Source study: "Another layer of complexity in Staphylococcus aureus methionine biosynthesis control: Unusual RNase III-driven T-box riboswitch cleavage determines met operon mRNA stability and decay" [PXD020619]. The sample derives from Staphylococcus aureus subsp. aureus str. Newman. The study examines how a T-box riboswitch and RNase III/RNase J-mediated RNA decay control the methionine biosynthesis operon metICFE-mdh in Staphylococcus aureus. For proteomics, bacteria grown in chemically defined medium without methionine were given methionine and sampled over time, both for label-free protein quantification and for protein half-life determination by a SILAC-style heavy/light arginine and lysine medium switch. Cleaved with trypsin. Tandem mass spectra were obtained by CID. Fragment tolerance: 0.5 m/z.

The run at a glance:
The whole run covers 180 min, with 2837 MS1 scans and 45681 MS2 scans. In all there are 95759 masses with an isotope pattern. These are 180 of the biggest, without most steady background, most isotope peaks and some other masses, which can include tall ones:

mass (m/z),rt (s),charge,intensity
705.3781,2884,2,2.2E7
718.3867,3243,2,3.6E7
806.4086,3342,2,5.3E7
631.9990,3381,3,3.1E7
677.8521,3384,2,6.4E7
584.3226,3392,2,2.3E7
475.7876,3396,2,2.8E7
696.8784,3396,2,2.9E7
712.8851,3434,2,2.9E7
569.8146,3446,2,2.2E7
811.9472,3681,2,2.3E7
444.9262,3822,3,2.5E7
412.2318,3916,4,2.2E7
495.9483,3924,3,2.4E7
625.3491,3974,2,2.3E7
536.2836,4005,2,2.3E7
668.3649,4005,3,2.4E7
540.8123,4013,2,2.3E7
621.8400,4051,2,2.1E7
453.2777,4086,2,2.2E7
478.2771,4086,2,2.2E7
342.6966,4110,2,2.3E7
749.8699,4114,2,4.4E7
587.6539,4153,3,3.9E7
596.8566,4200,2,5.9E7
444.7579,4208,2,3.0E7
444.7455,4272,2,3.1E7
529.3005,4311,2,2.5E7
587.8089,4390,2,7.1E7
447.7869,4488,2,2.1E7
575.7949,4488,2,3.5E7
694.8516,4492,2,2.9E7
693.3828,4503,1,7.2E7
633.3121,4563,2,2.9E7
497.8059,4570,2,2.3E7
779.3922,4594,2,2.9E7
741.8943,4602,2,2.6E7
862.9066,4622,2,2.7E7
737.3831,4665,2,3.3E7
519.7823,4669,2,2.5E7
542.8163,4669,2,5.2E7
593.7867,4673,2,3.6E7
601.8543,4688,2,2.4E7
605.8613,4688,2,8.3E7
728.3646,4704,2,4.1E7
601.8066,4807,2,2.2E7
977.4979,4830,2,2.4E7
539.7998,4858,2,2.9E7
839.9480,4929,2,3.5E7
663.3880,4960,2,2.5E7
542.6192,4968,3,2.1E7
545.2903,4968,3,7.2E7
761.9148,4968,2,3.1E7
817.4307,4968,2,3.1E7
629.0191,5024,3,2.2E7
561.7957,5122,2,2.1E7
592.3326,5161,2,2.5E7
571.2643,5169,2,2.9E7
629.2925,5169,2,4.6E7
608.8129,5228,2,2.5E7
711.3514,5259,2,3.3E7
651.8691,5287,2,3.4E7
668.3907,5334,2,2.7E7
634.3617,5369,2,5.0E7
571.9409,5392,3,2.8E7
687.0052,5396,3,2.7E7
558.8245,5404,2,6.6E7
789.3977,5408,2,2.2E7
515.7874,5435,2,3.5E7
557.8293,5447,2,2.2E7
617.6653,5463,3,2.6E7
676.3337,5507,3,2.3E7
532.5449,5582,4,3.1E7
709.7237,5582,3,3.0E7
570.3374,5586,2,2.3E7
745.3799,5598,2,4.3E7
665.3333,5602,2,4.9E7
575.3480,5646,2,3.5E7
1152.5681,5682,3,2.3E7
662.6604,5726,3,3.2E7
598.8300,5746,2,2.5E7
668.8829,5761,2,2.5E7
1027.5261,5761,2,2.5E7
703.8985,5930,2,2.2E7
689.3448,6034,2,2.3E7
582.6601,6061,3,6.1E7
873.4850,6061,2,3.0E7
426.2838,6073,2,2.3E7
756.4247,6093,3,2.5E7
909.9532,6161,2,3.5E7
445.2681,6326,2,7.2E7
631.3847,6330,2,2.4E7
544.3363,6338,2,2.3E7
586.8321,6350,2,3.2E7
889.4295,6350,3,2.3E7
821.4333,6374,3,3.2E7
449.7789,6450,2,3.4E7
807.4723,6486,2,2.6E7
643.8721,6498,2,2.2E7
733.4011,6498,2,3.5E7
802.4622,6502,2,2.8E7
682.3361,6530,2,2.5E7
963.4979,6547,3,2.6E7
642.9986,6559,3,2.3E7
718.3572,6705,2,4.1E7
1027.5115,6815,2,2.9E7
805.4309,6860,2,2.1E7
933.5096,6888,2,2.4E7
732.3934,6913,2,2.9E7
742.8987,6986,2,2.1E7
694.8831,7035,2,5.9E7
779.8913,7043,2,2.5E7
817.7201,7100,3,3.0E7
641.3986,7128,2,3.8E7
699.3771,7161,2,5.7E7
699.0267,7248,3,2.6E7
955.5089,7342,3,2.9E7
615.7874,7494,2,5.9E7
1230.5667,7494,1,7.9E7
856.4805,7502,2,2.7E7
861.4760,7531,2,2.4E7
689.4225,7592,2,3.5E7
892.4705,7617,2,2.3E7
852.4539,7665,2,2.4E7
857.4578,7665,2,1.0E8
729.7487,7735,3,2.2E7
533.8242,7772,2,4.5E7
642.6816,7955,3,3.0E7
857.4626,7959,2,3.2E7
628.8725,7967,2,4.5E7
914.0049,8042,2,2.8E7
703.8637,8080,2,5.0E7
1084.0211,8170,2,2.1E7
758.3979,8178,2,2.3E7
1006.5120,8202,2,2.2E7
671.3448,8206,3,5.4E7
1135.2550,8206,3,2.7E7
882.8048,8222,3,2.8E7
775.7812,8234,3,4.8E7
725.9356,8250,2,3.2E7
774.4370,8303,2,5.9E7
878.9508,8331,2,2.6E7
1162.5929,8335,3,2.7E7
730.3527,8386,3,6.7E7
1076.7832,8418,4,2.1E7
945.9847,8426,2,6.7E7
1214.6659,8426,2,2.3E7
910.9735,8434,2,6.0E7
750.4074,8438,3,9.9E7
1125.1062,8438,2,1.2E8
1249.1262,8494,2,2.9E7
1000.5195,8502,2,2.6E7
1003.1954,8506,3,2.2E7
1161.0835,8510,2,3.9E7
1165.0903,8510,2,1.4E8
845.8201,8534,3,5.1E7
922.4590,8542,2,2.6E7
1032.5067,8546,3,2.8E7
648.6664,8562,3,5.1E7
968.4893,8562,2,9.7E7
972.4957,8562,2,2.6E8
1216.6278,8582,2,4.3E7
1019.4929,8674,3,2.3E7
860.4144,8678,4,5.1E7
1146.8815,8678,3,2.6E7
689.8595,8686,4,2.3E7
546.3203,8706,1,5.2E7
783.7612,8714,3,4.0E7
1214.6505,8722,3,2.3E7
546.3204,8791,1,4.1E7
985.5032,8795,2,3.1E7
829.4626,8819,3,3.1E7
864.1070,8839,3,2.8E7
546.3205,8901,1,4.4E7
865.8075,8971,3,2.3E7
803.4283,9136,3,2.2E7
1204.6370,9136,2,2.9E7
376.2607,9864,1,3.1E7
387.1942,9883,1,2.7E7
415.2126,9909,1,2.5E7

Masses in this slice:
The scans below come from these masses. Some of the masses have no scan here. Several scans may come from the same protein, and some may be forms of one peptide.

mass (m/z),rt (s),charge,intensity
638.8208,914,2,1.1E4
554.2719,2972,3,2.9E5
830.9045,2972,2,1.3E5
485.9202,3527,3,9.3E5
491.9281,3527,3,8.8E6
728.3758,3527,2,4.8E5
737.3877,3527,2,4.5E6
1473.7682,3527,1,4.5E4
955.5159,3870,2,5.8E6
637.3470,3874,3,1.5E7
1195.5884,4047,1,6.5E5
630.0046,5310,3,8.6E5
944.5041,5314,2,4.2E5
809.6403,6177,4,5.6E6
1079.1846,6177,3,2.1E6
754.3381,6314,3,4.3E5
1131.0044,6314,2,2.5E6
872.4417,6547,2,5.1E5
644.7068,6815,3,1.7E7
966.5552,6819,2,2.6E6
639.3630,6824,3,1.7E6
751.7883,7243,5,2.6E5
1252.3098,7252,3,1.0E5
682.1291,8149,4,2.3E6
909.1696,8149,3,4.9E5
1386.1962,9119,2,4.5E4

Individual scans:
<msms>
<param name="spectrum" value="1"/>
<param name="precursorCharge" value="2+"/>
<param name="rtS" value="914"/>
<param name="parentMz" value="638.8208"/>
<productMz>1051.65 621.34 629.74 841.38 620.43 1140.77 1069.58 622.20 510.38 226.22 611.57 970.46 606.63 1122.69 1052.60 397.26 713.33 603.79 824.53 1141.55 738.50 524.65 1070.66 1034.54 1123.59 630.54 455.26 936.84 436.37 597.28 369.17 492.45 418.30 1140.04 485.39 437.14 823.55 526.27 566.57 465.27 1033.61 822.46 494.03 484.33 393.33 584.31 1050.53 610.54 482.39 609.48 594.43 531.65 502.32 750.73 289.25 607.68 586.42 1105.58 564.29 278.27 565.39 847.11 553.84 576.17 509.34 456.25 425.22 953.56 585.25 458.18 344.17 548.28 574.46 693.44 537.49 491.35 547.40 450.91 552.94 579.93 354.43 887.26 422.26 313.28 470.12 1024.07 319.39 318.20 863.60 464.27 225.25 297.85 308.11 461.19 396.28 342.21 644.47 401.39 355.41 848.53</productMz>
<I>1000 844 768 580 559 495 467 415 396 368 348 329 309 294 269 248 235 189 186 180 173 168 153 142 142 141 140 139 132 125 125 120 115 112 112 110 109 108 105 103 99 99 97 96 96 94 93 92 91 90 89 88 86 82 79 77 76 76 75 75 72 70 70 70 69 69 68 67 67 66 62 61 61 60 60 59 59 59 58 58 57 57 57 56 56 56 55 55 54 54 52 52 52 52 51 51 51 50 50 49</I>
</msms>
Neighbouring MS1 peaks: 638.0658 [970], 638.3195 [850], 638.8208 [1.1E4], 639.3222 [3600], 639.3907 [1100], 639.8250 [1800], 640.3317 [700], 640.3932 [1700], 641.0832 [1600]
Matches:
1. K[+8.0142]AVEQEENDAK[+8.0142] (confident, 99%)
From: Small ribosomal subunit protein bS1 (rpsA, Q99U14)
Peak labels:
226.22: y2
289.25: b3-18
418.30: b4-18
436.37: b4
455.26: y4
547.40: b5-17
564.29: b5
584.31: y5
629.74: p-18^2+
693.44: b6
713.33: y6
822.46: b7
841.38: y7
953.56: y8-17
970.46: y8
1033.61: b9-18
1034.54: b9-17
1051.65: b9
1052.60: b9 iso1
1069.58: y9
1070.66: y9 iso1
1105.58: b10-17
1122.69: b10
1123.59: b10 iso1
1140.77: y10

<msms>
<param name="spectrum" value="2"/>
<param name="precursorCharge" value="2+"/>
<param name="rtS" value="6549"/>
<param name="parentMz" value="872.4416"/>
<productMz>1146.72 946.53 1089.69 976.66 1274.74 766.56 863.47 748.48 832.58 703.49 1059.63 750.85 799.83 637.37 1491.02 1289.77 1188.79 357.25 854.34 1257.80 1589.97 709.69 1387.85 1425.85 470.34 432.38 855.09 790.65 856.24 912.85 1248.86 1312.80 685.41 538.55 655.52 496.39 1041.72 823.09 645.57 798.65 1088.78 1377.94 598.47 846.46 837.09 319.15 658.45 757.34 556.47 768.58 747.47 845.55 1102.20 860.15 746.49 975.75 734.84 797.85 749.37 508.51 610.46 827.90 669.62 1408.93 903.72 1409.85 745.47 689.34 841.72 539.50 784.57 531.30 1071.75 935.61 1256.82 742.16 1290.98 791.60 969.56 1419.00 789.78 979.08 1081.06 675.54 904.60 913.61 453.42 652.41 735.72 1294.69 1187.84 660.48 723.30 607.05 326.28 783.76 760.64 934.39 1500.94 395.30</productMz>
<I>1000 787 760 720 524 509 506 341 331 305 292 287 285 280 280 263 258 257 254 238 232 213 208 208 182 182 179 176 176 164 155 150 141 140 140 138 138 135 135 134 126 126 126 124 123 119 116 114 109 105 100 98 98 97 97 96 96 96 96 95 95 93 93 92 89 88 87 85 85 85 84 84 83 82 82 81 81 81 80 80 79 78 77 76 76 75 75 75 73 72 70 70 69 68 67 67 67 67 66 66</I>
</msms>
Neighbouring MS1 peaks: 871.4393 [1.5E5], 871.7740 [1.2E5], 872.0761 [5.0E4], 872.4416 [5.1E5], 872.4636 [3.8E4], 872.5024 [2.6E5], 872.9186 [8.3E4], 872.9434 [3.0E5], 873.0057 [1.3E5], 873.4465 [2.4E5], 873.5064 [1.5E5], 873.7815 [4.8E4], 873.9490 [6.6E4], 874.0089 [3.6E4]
Matches:
1. DQLLQSLNEGDVIDGK (confident, 99%)
From: a variant or close relative of Small ribosomal subunit protein bS1 (rpsA, Q99U14)
Peak labels:
319.15: y3
357.25: b3
432.38: y4
453.42: b4-17
470.34: b4
531.30: y5
598.47: b5
685.41: b6
703.49: y7
798.65: b7
832.58: y8
863.47: p-18^2+
946.53: y9
1041.72: b9
1059.63: y10
1146.72: y11
1274.74: y12
1294.69: b12-18
1312.80: b12
1387.85: y13
1425.85: b13
1500.94: y14

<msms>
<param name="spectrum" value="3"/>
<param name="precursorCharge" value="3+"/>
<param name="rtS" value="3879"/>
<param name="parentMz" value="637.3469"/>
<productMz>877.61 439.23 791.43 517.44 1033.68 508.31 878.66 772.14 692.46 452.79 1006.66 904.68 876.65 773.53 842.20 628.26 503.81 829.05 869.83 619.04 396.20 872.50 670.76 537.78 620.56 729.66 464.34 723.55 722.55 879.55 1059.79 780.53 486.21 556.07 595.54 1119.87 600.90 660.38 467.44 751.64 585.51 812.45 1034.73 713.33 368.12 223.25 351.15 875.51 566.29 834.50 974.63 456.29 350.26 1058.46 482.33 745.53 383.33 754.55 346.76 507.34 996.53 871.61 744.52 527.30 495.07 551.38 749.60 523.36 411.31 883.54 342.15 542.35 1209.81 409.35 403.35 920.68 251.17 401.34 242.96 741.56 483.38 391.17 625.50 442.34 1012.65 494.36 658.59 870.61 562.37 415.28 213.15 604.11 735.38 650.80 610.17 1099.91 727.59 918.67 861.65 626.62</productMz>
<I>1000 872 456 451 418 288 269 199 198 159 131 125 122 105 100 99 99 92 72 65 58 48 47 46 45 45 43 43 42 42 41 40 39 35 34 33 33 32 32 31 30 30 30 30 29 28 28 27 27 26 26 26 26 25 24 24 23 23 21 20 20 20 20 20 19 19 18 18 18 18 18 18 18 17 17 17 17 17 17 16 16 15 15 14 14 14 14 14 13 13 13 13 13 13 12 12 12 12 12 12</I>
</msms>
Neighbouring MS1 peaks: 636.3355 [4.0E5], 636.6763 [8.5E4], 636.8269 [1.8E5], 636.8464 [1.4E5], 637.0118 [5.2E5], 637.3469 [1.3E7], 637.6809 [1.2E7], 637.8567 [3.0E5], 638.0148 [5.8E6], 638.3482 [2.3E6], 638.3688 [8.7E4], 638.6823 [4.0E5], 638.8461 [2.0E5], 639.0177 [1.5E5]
Matches:
1. HIGTPGEVLEPGQQVNVK[+8.0142] (confident, 99%)
From: Small ribosomal subunit protein bS1 (rpsA, Q99U14)
Peak labels:
223.25: a2
346.76: b7^2+
439.23: y8^2+
452.79: b9^2+
467.44: y4
503.81: y9^2+
508.31: b10-18^2+
517.44: b10^2+
595.54: y5
692.46: b7
722.55: b14^2+
723.55: y6
751.64: y14^2+
772.14: b15^2+
773.53: b8-18
780.53: y7
791.43: b8
829.05: b16^2+
877.61: y8
904.68: b9
1006.66: y9
1033.68: b10
1034.73: b10 iso1
1119.87: y10

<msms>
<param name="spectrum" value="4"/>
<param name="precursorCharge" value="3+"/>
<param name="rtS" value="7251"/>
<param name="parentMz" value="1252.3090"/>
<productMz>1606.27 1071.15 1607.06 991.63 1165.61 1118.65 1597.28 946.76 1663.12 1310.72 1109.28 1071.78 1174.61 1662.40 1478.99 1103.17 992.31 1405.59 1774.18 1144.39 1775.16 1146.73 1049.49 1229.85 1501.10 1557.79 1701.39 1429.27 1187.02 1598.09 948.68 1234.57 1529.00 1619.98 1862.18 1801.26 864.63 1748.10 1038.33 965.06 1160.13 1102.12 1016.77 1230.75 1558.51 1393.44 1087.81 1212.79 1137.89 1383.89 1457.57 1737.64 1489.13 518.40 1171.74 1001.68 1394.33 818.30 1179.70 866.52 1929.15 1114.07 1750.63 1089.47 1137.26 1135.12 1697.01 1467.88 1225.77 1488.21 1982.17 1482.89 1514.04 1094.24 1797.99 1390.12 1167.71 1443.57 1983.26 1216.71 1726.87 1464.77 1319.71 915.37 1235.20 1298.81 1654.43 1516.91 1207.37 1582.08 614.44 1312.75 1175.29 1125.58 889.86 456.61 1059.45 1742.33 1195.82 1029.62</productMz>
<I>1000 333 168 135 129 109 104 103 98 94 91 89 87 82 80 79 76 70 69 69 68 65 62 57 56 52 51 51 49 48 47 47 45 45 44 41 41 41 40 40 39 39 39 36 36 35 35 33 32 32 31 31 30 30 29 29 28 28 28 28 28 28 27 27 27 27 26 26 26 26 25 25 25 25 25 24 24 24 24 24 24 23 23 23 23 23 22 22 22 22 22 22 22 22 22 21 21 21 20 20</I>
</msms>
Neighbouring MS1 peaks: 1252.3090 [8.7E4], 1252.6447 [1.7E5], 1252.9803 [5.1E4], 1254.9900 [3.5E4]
Matches:
1. FNGIIPISQLSTHHIDSPSEVVK[+8.0142]EGDEVEAYVTK[+8.0142] (probable, 90%)
From: Small ribosomal subunit protein bS1 (rpsA, Q99U14)
Peak labels:
518.40: y4
946.76: y8
991.63: y18^2+
1071.15: y29^3+
1087.81: b20^2+
1118.65: y10
1137.26: b21^2+
1187.02: b22^2+
1229.85: y11-18
1383.89: y12
1393.44: y25^2+
1405.59: b26^2+
1457.57: y26^2+
1482.89: y13
1501.10: y27^2+
1529.00: b14-17
1582.08: y14
1597.28: y29-18^2+
1606.27: y29^2+
1662.40: y30^2+
1750.63: b32^2+
1774.18: b16
1775.16: b16 iso1
1797.99: y16
1801.26: b33^2+
1982.17: y18
1983.26: y18 iso1

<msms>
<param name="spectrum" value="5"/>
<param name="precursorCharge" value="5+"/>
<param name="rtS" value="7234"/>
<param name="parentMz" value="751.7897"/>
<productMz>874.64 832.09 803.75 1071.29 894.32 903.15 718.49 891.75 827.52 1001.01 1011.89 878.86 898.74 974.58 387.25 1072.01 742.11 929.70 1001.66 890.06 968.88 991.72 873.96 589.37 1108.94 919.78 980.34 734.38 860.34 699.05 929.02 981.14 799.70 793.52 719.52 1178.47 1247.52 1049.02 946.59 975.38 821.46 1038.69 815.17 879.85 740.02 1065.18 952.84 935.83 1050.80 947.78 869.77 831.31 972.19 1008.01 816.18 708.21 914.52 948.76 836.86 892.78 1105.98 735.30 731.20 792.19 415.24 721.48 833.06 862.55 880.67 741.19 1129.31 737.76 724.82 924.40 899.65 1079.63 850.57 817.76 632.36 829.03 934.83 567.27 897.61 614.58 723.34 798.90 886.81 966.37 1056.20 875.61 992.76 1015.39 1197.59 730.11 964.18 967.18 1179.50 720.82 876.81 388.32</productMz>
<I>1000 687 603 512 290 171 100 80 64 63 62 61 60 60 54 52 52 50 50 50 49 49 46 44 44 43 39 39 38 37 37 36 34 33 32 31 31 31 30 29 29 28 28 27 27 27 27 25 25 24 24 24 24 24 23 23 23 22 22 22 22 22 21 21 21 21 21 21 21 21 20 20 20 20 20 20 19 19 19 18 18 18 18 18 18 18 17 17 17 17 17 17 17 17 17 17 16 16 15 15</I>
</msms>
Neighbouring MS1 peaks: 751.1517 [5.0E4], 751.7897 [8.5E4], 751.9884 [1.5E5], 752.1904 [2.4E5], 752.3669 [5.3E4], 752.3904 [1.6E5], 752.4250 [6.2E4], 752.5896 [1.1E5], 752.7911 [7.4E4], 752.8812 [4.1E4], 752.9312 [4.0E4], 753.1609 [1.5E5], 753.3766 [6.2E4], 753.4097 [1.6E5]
Matches:
1. FNGIIPISQLSTHHIDSPSEVVK[+8.0142]EGDEVEAYVTK[+8.0142] (confident, 99%)
From: Small ribosomal subunit protein bS1 (rpsA, Q99U14)
Peak labels:
589.37: y5
718.49: y6
719.52: y6 iso1
946.59: y8
1071.29: y29^3+
1247.52: y11

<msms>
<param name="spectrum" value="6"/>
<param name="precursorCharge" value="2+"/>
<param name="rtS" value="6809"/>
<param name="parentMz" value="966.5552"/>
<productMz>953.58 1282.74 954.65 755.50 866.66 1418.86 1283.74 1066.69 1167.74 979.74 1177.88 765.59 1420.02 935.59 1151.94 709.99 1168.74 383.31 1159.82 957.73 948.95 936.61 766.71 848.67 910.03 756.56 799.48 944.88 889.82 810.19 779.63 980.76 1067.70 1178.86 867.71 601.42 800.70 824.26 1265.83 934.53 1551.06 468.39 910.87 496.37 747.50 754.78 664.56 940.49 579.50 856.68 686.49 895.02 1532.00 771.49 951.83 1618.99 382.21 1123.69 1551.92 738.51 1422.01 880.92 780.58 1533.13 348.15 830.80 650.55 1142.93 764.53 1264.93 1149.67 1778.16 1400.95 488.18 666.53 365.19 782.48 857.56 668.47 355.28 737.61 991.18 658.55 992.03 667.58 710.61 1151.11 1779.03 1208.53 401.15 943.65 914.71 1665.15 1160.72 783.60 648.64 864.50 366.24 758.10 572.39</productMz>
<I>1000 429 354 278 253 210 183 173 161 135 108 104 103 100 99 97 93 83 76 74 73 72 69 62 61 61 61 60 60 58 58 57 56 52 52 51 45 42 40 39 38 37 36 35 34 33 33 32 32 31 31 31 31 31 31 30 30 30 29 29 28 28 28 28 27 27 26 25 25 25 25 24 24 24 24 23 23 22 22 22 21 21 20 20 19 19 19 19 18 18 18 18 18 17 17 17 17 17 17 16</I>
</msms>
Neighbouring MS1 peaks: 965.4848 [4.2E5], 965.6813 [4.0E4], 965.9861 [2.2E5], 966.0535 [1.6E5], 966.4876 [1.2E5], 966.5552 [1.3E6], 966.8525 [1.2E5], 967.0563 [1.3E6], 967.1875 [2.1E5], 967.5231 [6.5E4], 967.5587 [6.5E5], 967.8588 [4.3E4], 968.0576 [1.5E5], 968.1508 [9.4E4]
Matches:
1. ISLSIK[+8.0142]DTLPTPFENIK[+8.0142] (confident, 99%)
From: Small ribosomal subunit protein bS1 (rpsA, Q99U14)
Peak labels:
382.21: y3
383.31: b4-18
496.37: b5-18
650.55: b6
658.55: y5
709.99: y12^2+
738.51: y6-17
747.50: b7-18
755.50: y6
756.56: y6 iso1
765.59: b7
810.19: y14^2+
848.67: b8-18
856.68: y7
866.66: b8 or y15^2+
935.59: y8-18
953.58: y8
954.65: y8 iso1
957.73: p-18^2+
979.74: b9
980.76: b9 iso1
1066.69: y9
1067.70: y9 iso1
1149.67: y10-18
1159.82: b11-18
1167.74: y10
1168.74: y10 iso1
1177.88: b11
1178.86: b11 iso1
1282.74: y11
1283.74: y11 iso1
1400.95: y12-18
1418.86: y12
1420.02: y12 iso1
1422.01: b13
1532.00: y13
1533.13: y13 iso1
1551.06: b14
1551.92: b14 iso1
1618.99: y14
1778.16: b16
1779.03: b16 iso1

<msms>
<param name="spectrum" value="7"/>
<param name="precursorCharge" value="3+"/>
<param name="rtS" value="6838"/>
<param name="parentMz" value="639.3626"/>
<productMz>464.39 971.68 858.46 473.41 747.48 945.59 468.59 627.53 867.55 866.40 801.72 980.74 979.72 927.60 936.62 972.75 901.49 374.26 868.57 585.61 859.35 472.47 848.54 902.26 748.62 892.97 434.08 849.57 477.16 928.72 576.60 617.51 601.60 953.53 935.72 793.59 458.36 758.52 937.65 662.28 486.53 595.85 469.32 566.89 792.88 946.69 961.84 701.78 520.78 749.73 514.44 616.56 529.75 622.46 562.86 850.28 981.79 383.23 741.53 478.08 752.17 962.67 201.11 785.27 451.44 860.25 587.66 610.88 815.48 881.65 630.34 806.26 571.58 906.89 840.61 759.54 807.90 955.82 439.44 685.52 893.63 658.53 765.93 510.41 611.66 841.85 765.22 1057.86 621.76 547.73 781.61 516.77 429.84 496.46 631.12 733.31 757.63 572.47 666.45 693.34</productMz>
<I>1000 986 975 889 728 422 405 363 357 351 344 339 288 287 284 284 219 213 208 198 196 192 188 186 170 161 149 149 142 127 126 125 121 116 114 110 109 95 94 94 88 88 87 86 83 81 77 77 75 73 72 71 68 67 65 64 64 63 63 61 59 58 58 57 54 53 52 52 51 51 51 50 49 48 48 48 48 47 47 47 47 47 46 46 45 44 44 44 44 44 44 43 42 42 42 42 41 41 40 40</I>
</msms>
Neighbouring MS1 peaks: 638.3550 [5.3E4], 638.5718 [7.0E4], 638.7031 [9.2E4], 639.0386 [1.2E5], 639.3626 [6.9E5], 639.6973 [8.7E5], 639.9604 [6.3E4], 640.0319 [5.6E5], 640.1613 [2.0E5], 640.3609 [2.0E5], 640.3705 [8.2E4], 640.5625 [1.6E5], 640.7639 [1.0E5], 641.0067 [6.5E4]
Matches:
1. ISLSIKDTLPTPFENIK (confident, 99%)
From: Small ribosomal subunit protein bS1 (rpsA, Q99U14)
Peak labels:
201.11: b2
374.26: y3 or y6^2+
429.84: b8^2+
468.59: y12^3+
473.41: y8^2+
486.53: b9^2+
514.44: b5
576.60: b11-18^2+
585.61: b11^2+
747.48: y6
748.62: y6 iso1
757.63: b7
758.52: y13^2+
801.72: y14^2+
848.54: y7
858.46: y15^2+ or b8
927.60: y8-18
928.72: y8-18 iso1
945.59: y8
946.69: y8 iso1
971.68: b9
972.75: b9 iso1

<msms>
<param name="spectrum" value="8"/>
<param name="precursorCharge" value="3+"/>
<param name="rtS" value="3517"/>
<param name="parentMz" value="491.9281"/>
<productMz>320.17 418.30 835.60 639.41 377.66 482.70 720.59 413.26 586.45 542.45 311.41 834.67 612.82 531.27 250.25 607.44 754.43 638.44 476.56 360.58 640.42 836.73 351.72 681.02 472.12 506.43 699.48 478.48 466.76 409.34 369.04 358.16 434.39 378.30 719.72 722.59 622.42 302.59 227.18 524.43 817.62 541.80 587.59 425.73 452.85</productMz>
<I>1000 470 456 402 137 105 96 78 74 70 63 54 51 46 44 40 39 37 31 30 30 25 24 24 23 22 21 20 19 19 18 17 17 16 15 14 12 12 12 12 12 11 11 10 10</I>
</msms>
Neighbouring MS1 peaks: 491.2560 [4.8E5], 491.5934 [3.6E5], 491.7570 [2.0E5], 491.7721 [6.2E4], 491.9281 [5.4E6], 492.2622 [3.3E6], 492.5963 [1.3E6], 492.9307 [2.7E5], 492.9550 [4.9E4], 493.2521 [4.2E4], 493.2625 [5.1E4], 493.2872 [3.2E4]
Matches:
1. IK[+8.0142]VEELDPENNR[+10.0083] (confident, 99%)
From: Small ribosomal subunit protein bS1 (rpsA, Q99U14)
Peak labels:
250.25: b2
320.17: y5^2+
377.66: y6^2+
413.26: y3
418.30: b7^2+
542.45: y4
607.44: b5
612.82: y10^2+
639.41: y5
640.42: y5 iso1
681.02: y11^2+
720.59: b6
754.43: y6
835.60: b7
836.73: b7 iso1

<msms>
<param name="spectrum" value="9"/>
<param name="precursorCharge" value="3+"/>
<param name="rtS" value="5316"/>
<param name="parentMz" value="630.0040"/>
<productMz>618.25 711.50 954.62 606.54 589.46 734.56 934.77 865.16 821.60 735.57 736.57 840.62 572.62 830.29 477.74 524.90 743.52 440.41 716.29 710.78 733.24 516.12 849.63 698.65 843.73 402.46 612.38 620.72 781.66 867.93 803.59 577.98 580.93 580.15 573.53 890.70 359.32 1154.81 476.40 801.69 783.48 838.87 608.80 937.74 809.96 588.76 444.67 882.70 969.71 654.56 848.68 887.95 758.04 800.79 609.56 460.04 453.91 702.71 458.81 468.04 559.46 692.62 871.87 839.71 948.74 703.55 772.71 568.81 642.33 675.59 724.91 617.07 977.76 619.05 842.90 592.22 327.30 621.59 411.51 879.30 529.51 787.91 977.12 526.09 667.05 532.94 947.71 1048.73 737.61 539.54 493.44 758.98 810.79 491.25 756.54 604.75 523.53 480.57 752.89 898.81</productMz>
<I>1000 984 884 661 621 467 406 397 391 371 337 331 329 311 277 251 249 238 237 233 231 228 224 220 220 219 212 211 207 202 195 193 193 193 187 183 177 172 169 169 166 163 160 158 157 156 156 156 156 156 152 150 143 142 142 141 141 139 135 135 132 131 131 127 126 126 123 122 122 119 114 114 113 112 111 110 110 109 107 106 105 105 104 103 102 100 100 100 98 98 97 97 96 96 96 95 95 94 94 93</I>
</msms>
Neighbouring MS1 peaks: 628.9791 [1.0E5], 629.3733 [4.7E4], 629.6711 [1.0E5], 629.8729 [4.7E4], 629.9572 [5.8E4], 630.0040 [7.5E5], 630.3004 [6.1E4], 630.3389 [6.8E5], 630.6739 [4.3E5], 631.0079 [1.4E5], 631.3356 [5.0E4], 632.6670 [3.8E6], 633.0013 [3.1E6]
Matches:
1. K[+8.0142]DQLLQSLNEGDVIDGK[+8.0142] (confident, 99%)
From: a variant or close relative of Small ribosomal subunit protein bS1 (rpsA, Q99U14)
Peak labels:
327.30: y3
411.51: b7^2+
440.41: y4
468.04: b8^2+
476.40: b4-17
493.44: b4
524.90: b9^2+
539.54: y5
577.98: y11^2+
589.46: b10^2+
606.54: b5
618.25: b11^2+
654.56: y6
675.59: b12^2+
698.65: y13^2+
711.50: y7
734.56: b6
781.66: b14^2+
803.59: b7-18
821.60: b7
830.29: b15-18^2+
840.62: y8
934.77: b8
954.62: y9
1048.73: b9
1154.81: y11

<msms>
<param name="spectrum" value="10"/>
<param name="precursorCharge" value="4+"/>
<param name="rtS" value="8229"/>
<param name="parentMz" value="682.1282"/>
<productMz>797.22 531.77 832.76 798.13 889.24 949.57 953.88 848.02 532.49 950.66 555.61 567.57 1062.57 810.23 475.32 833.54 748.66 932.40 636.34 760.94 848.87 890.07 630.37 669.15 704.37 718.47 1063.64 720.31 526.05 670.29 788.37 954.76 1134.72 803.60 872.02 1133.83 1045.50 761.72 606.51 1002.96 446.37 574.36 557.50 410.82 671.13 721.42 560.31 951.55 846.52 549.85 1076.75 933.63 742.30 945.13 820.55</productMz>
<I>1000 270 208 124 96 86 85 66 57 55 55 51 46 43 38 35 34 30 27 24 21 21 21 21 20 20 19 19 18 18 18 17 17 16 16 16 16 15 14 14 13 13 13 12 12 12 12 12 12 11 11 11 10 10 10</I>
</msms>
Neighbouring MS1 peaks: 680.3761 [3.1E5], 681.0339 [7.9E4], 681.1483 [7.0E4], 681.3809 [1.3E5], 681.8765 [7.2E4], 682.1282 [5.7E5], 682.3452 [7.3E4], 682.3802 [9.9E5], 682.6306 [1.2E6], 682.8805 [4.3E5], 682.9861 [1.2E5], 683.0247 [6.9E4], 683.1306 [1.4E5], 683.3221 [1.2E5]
Matches:
1. LANFGAFVEIAPGVQGLVHISEIAHK[+8.0142] (confident, 99%)
From: Small ribosomal subunit protein bS1 (rpsA, Q99U14)
Peak labels:
531.77: y15^3+ or b10^2+
555.61: y16^3+
669.15: y19^3+
704.37: b7-17
748.66: y14^2+
760.94: y22^3+
797.22: y15^2+
832.76: y16^2+
848.02: y24^3+
889.24: y17^2+
932.40: b9-17
949.57: b9
950.66: b9 iso1
953.88: y18^2+
1062.57: b10
1063.64: b10 iso1

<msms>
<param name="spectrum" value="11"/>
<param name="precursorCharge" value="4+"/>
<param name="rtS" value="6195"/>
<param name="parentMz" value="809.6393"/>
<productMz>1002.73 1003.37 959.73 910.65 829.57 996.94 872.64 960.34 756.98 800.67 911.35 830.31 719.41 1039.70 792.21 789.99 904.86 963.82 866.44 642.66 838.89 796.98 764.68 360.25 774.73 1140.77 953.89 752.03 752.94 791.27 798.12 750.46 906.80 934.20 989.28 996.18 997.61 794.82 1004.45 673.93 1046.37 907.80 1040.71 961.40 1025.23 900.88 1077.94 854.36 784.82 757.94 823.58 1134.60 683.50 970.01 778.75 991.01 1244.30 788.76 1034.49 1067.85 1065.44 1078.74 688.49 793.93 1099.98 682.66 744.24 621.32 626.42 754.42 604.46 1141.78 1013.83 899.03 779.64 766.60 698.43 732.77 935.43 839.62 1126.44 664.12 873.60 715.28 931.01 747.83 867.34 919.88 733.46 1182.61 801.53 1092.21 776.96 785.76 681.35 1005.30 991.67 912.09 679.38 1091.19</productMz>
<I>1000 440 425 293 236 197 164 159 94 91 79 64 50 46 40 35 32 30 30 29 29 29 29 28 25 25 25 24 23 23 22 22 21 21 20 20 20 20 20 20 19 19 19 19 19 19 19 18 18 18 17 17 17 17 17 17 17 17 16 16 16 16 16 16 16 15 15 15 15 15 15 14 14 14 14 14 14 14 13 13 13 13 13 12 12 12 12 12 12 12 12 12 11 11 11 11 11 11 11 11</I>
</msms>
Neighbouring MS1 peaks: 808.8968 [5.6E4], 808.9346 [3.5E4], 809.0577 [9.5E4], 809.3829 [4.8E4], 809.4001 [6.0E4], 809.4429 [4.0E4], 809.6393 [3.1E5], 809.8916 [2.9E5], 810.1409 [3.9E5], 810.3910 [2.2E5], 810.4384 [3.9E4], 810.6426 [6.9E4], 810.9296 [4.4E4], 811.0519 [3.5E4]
Matches:
1. TEEFNESMINDIK[+8.0142]EGDK[+8.0142]VTGEVQQVEDK[+8.0142] (confident, 99%)
From: Small ribosomal subunit protein bS1 (rpsA, Q99U14)
Peak labels:
360.25: b3
750.46: b6
756.98: y20^3+
774.73: y14^2+
800.67: y21^3+
829.57: y22^3+
838.89: y15^2+
872.64: y23^3+
910.65: y24^3+
959.73: y25^3+
963.82: y17^2+
996.94: y26-17^3+ or y26-18^3+
1002.73: y26^3+

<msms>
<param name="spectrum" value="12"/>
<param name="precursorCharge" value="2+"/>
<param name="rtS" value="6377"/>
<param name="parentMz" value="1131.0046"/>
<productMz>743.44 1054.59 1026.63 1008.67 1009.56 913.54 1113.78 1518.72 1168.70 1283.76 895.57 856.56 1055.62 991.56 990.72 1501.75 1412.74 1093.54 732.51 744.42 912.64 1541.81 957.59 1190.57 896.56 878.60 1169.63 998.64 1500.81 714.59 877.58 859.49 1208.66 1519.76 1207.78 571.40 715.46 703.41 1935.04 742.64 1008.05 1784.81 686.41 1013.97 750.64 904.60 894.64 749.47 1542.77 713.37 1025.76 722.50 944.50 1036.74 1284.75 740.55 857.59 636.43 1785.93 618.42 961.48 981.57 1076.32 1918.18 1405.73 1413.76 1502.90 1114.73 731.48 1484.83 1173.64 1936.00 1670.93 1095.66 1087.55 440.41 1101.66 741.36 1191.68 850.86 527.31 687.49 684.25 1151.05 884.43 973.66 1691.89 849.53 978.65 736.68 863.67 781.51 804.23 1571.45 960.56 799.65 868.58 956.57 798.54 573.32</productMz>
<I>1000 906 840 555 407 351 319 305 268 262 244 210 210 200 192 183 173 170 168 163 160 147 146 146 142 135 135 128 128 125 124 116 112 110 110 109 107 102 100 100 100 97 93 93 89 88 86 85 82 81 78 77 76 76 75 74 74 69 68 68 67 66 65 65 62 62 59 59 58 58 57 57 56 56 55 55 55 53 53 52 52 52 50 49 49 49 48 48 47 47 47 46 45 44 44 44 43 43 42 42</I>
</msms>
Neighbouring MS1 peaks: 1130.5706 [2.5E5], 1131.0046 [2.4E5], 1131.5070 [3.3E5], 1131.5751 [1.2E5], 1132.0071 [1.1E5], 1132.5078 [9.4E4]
Matches:
1. AYLENEEEDNPTIGDMIGDK[+8.0142] (confident, 99%)
From: Small ribosomal subunit protein bS1 (rpsA, Q99U14)
Peak labels:
440.41: y4
571.40: y5
573.32: b5-18
686.41: y6
687.49: y6 iso1
703.41: b6-17
743.44: y7
744.42: y7 iso1
849.53: b7
856.56: y8
857.59: y8 iso1
957.59: y9
960.56: b8-18
961.48: b8-17
978.65: b8
1013.97: y18^2+
1036.74: y10-18
1054.59: y10
1055.62: y10 iso1
1093.54: b9
1095.66: y19^2+
1168.70: y11
1169.63: y11 iso1
1190.57: b10-17
1191.68: b10-17 iso1
1283.76: y12
1284.75: y12 iso1
1405.73: b12
1412.74: y13
1413.76: y13 iso1
1500.81: b13-18
1501.75: b13-17
1502.90: b13-17 iso1
1518.72: b13
1519.76: b13 iso1
1541.81: y14
1542.77: y14 iso1
1670.93: y15
1784.81: y16
1785.93: y16 iso1
1935.04: b17
1936.00: b17 iso1

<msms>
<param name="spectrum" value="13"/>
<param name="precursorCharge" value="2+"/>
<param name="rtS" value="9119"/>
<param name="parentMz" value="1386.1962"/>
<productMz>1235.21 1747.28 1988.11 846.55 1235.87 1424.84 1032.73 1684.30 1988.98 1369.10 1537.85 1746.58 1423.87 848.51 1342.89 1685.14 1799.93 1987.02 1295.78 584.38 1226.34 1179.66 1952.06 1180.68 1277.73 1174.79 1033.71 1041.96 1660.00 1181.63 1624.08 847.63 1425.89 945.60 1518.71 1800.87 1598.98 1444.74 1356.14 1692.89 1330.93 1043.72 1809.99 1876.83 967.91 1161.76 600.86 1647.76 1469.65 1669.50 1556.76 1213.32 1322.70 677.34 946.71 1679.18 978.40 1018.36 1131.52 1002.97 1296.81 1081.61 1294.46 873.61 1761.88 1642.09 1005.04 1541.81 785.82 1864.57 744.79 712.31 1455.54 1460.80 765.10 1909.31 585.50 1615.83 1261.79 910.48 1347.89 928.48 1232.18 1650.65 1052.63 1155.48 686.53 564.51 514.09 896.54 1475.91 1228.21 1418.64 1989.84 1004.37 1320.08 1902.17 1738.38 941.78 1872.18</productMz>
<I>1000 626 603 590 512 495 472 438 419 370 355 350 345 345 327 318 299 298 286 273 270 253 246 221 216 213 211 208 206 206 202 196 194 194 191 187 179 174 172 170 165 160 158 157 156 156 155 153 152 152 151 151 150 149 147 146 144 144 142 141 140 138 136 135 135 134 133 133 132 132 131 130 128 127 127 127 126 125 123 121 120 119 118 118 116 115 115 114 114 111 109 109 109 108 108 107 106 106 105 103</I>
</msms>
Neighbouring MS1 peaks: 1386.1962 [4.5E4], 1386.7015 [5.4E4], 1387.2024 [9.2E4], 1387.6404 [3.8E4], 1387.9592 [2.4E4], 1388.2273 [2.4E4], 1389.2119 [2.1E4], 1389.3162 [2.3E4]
Matches:
1. GFVPASLISTDFIEDFSVFDGQTIR[+10.0083] (likely, 75%)
2. something else (unlikely, 25%)
From: Small ribosomal subunit protein bS1 (rpsA, Q99U14), if the peptide is right
Peak labels:
584.38: y5
585.50: y5 iso1
846.55: y7
847.63: y7 iso1
928.48: y8-17
945.60: y8
946.71: y8 iso1
1032.73: y9
1033.71: y9 iso1
1161.76: y10-18
1179.66: y10
1180.68: y10 iso1
1235.87: b12
1277.73: y11-17
1423.87: y12
1987.02: y17

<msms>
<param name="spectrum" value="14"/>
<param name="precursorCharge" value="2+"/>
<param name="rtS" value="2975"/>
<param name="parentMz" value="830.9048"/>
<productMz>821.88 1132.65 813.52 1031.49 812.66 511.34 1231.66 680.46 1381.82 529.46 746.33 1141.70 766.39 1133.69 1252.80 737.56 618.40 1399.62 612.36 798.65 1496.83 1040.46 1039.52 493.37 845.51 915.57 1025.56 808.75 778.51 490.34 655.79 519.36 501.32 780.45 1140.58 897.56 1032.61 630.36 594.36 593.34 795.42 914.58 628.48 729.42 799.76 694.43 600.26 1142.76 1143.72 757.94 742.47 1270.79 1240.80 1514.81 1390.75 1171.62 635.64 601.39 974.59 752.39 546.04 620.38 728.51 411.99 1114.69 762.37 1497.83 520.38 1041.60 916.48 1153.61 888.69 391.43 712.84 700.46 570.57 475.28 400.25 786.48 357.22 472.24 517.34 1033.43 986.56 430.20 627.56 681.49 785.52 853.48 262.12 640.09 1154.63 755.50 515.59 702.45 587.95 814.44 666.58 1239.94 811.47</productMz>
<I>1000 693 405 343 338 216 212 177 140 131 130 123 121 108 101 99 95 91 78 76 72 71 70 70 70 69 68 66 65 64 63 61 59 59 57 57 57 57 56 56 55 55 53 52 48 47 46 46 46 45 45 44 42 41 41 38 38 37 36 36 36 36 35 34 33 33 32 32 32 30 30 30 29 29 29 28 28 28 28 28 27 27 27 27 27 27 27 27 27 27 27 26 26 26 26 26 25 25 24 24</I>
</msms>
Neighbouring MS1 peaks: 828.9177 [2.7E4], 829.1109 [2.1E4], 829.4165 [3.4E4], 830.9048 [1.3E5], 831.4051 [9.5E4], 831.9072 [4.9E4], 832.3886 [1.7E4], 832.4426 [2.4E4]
Matches:
1. EGDKVTGEVQQVEDK (confident, 99%)
From: Small ribosomal subunit protein bS1 (rpsA, Q99U14)
Peak labels:
262.12: y2
391.43: y3
430.20: b4
490.34: y4
501.32: a5
511.34: b5-18
529.46: b5
612.36: b6-18
618.40: y5
630.36: b6
680.46: y12^2+
746.33: y6
766.39: y14^2+
821.88: p-18^2+
845.51: y7
897.56: b9-18
915.57: b9
916.48: b9 iso1
974.59: y8
1025.56: b10-18
1031.49: y9
1032.61: y9 iso1
1114.69: y10-18
1132.65: y10
1133.69: y10 iso1
1153.61: b11-18
1171.62: b11
1231.66: y11
1252.80: b12-18
1270.79: b12
1381.82: b13-18
1399.62: b13
1496.83: b14-18

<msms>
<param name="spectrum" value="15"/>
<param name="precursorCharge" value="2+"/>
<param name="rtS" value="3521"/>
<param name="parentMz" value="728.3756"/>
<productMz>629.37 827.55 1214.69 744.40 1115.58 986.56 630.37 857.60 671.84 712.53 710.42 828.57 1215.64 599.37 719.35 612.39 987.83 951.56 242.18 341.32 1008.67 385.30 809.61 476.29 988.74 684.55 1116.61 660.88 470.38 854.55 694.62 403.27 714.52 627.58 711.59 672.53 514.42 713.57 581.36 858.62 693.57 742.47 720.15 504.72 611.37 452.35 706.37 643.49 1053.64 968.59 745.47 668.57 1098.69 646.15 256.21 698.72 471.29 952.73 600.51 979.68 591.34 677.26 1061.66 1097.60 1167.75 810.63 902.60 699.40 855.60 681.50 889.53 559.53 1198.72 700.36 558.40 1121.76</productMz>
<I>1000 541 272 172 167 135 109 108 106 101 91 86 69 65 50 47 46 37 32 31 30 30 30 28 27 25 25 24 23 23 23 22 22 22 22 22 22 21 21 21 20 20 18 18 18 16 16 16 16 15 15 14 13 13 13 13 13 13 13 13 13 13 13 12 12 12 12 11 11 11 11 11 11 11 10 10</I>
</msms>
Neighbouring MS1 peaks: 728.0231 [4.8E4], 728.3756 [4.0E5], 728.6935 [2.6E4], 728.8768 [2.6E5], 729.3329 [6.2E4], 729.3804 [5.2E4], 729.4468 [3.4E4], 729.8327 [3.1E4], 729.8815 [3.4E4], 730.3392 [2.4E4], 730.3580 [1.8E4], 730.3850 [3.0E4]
Matches:
1. IKVEELDPENNR (confident, 99%)
From: Small ribosomal subunit protein bS1 (rpsA, Q99U14)
Peak labels:
242.18: b2
341.32: b3
385.30: y3-18
403.27: y3
470.38: b4
514.42: y4-18
581.36: b5-18
599.37: b5
600.51: b5 iso1
612.39: y5-17
629.37: y5
630.37: y5 iso1
671.84: y11^2+
684.55: a6
694.62: b6-18
712.53: b6
713.57: b6 iso1
719.35: p-18^2+
744.40: y6
745.47: y6 iso1
809.61: b7-18
810.63: b7-18 iso1
827.55: b7
828.57: b7 iso1
857.60: y7
858.62: y7 iso1
986.56: y8
1115.58: y9
1116.61: y9 iso1
1214.69: y10
1215.64: y10 iso1

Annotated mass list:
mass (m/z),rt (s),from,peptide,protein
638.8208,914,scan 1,K[+8.0142]AVEQEENDAK[+8.0142],rpsA
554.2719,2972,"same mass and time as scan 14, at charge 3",EGDKVTGEVQQVEDK,rpsA
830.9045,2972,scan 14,EGDKVTGEVQQVEDK,rpsA
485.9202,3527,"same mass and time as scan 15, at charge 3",IKVEELDPENNR,rpsA
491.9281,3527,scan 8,IK[+8.0142]VEELDPENNR[+10.0083],rpsA
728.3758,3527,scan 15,IKVEELDPENNR,rpsA
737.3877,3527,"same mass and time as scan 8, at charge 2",IK[+8.0142]VEELDPENNR[+10.0083],rpsA
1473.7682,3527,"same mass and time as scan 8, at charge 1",IK[+8.0142]VEELDPENNR[+10.0083],rpsA
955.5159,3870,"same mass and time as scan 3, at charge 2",HIGTPGEVLEPGQQVNVK[+8.0142],rpsA
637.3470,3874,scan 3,HIGTPGEVLEPGQQVNVK[+8.0142],rpsA
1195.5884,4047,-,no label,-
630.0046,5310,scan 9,K[+8.0142]DQLLQSLNEGDVIDGK[+8.0142],a variant or close relative of rpsA
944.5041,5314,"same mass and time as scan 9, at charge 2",K[+8.0142]DQLLQSLNEGDVIDGK[+8.0142],a variant or close relative of rpsA
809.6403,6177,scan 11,TEEFNESMINDIK[+8.0142]EGDK[+8.0142]VTGEVQQVEDK[+8.0142],rpsA
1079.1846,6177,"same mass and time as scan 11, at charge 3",TEEFNESMINDIK[+8.0142]EGDK[+8.0142]VTGEVQQVEDK[+8.0142],rpsA
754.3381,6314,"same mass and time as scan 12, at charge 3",AYLENEEEDNPTIGDMIGDK[+8.0142],rpsA
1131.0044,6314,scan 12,AYLENEEEDNPTIGDMIGDK[+8.0142],rpsA
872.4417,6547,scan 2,DQLLQSLNEGDVIDGK,a variant or close relative of rpsA
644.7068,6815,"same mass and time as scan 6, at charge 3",ISLSIK[+8.0142]DTLPTPFENIK[+8.0142],rpsA
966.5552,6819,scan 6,ISLSIK[+8.0142]DTLPTPFENIK[+8.0142],rpsA
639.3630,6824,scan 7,ISLSIKDTLPTPFENIK,rpsA
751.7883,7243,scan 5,FNGIIPISQLSTHHIDSPSEVVK[+8.0142]EGDEVEAYVTK[+8.0142],rpsA
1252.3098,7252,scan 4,FNGIIPISQLSTHHIDSPSEVVK[+8.0142]EGDEVEAYVTK[+8.0142],rpsA
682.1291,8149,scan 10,LANFGAFVEIAPGVQGLVHISEIAHK[+8.0142],rpsA
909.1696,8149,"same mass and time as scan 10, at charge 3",LANFGAFVEIAPGVQGLVHISEIAHK[+8.0142],rpsA
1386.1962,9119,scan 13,GFVPASLISTDFIEDFSVFDGQTIR[+10.0083] (uncertain),"rpsA, if the peptide is right"

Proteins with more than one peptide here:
- Scans 1, 2, 3, 4, 5, 6, 7, 8, 9, 10, 11, 12, 14 and 15: 11 peptides of Small ribosomal subunit protein bS1 (rpsA, Q99U14) or of its close relatives. Scan 13 may belong here too.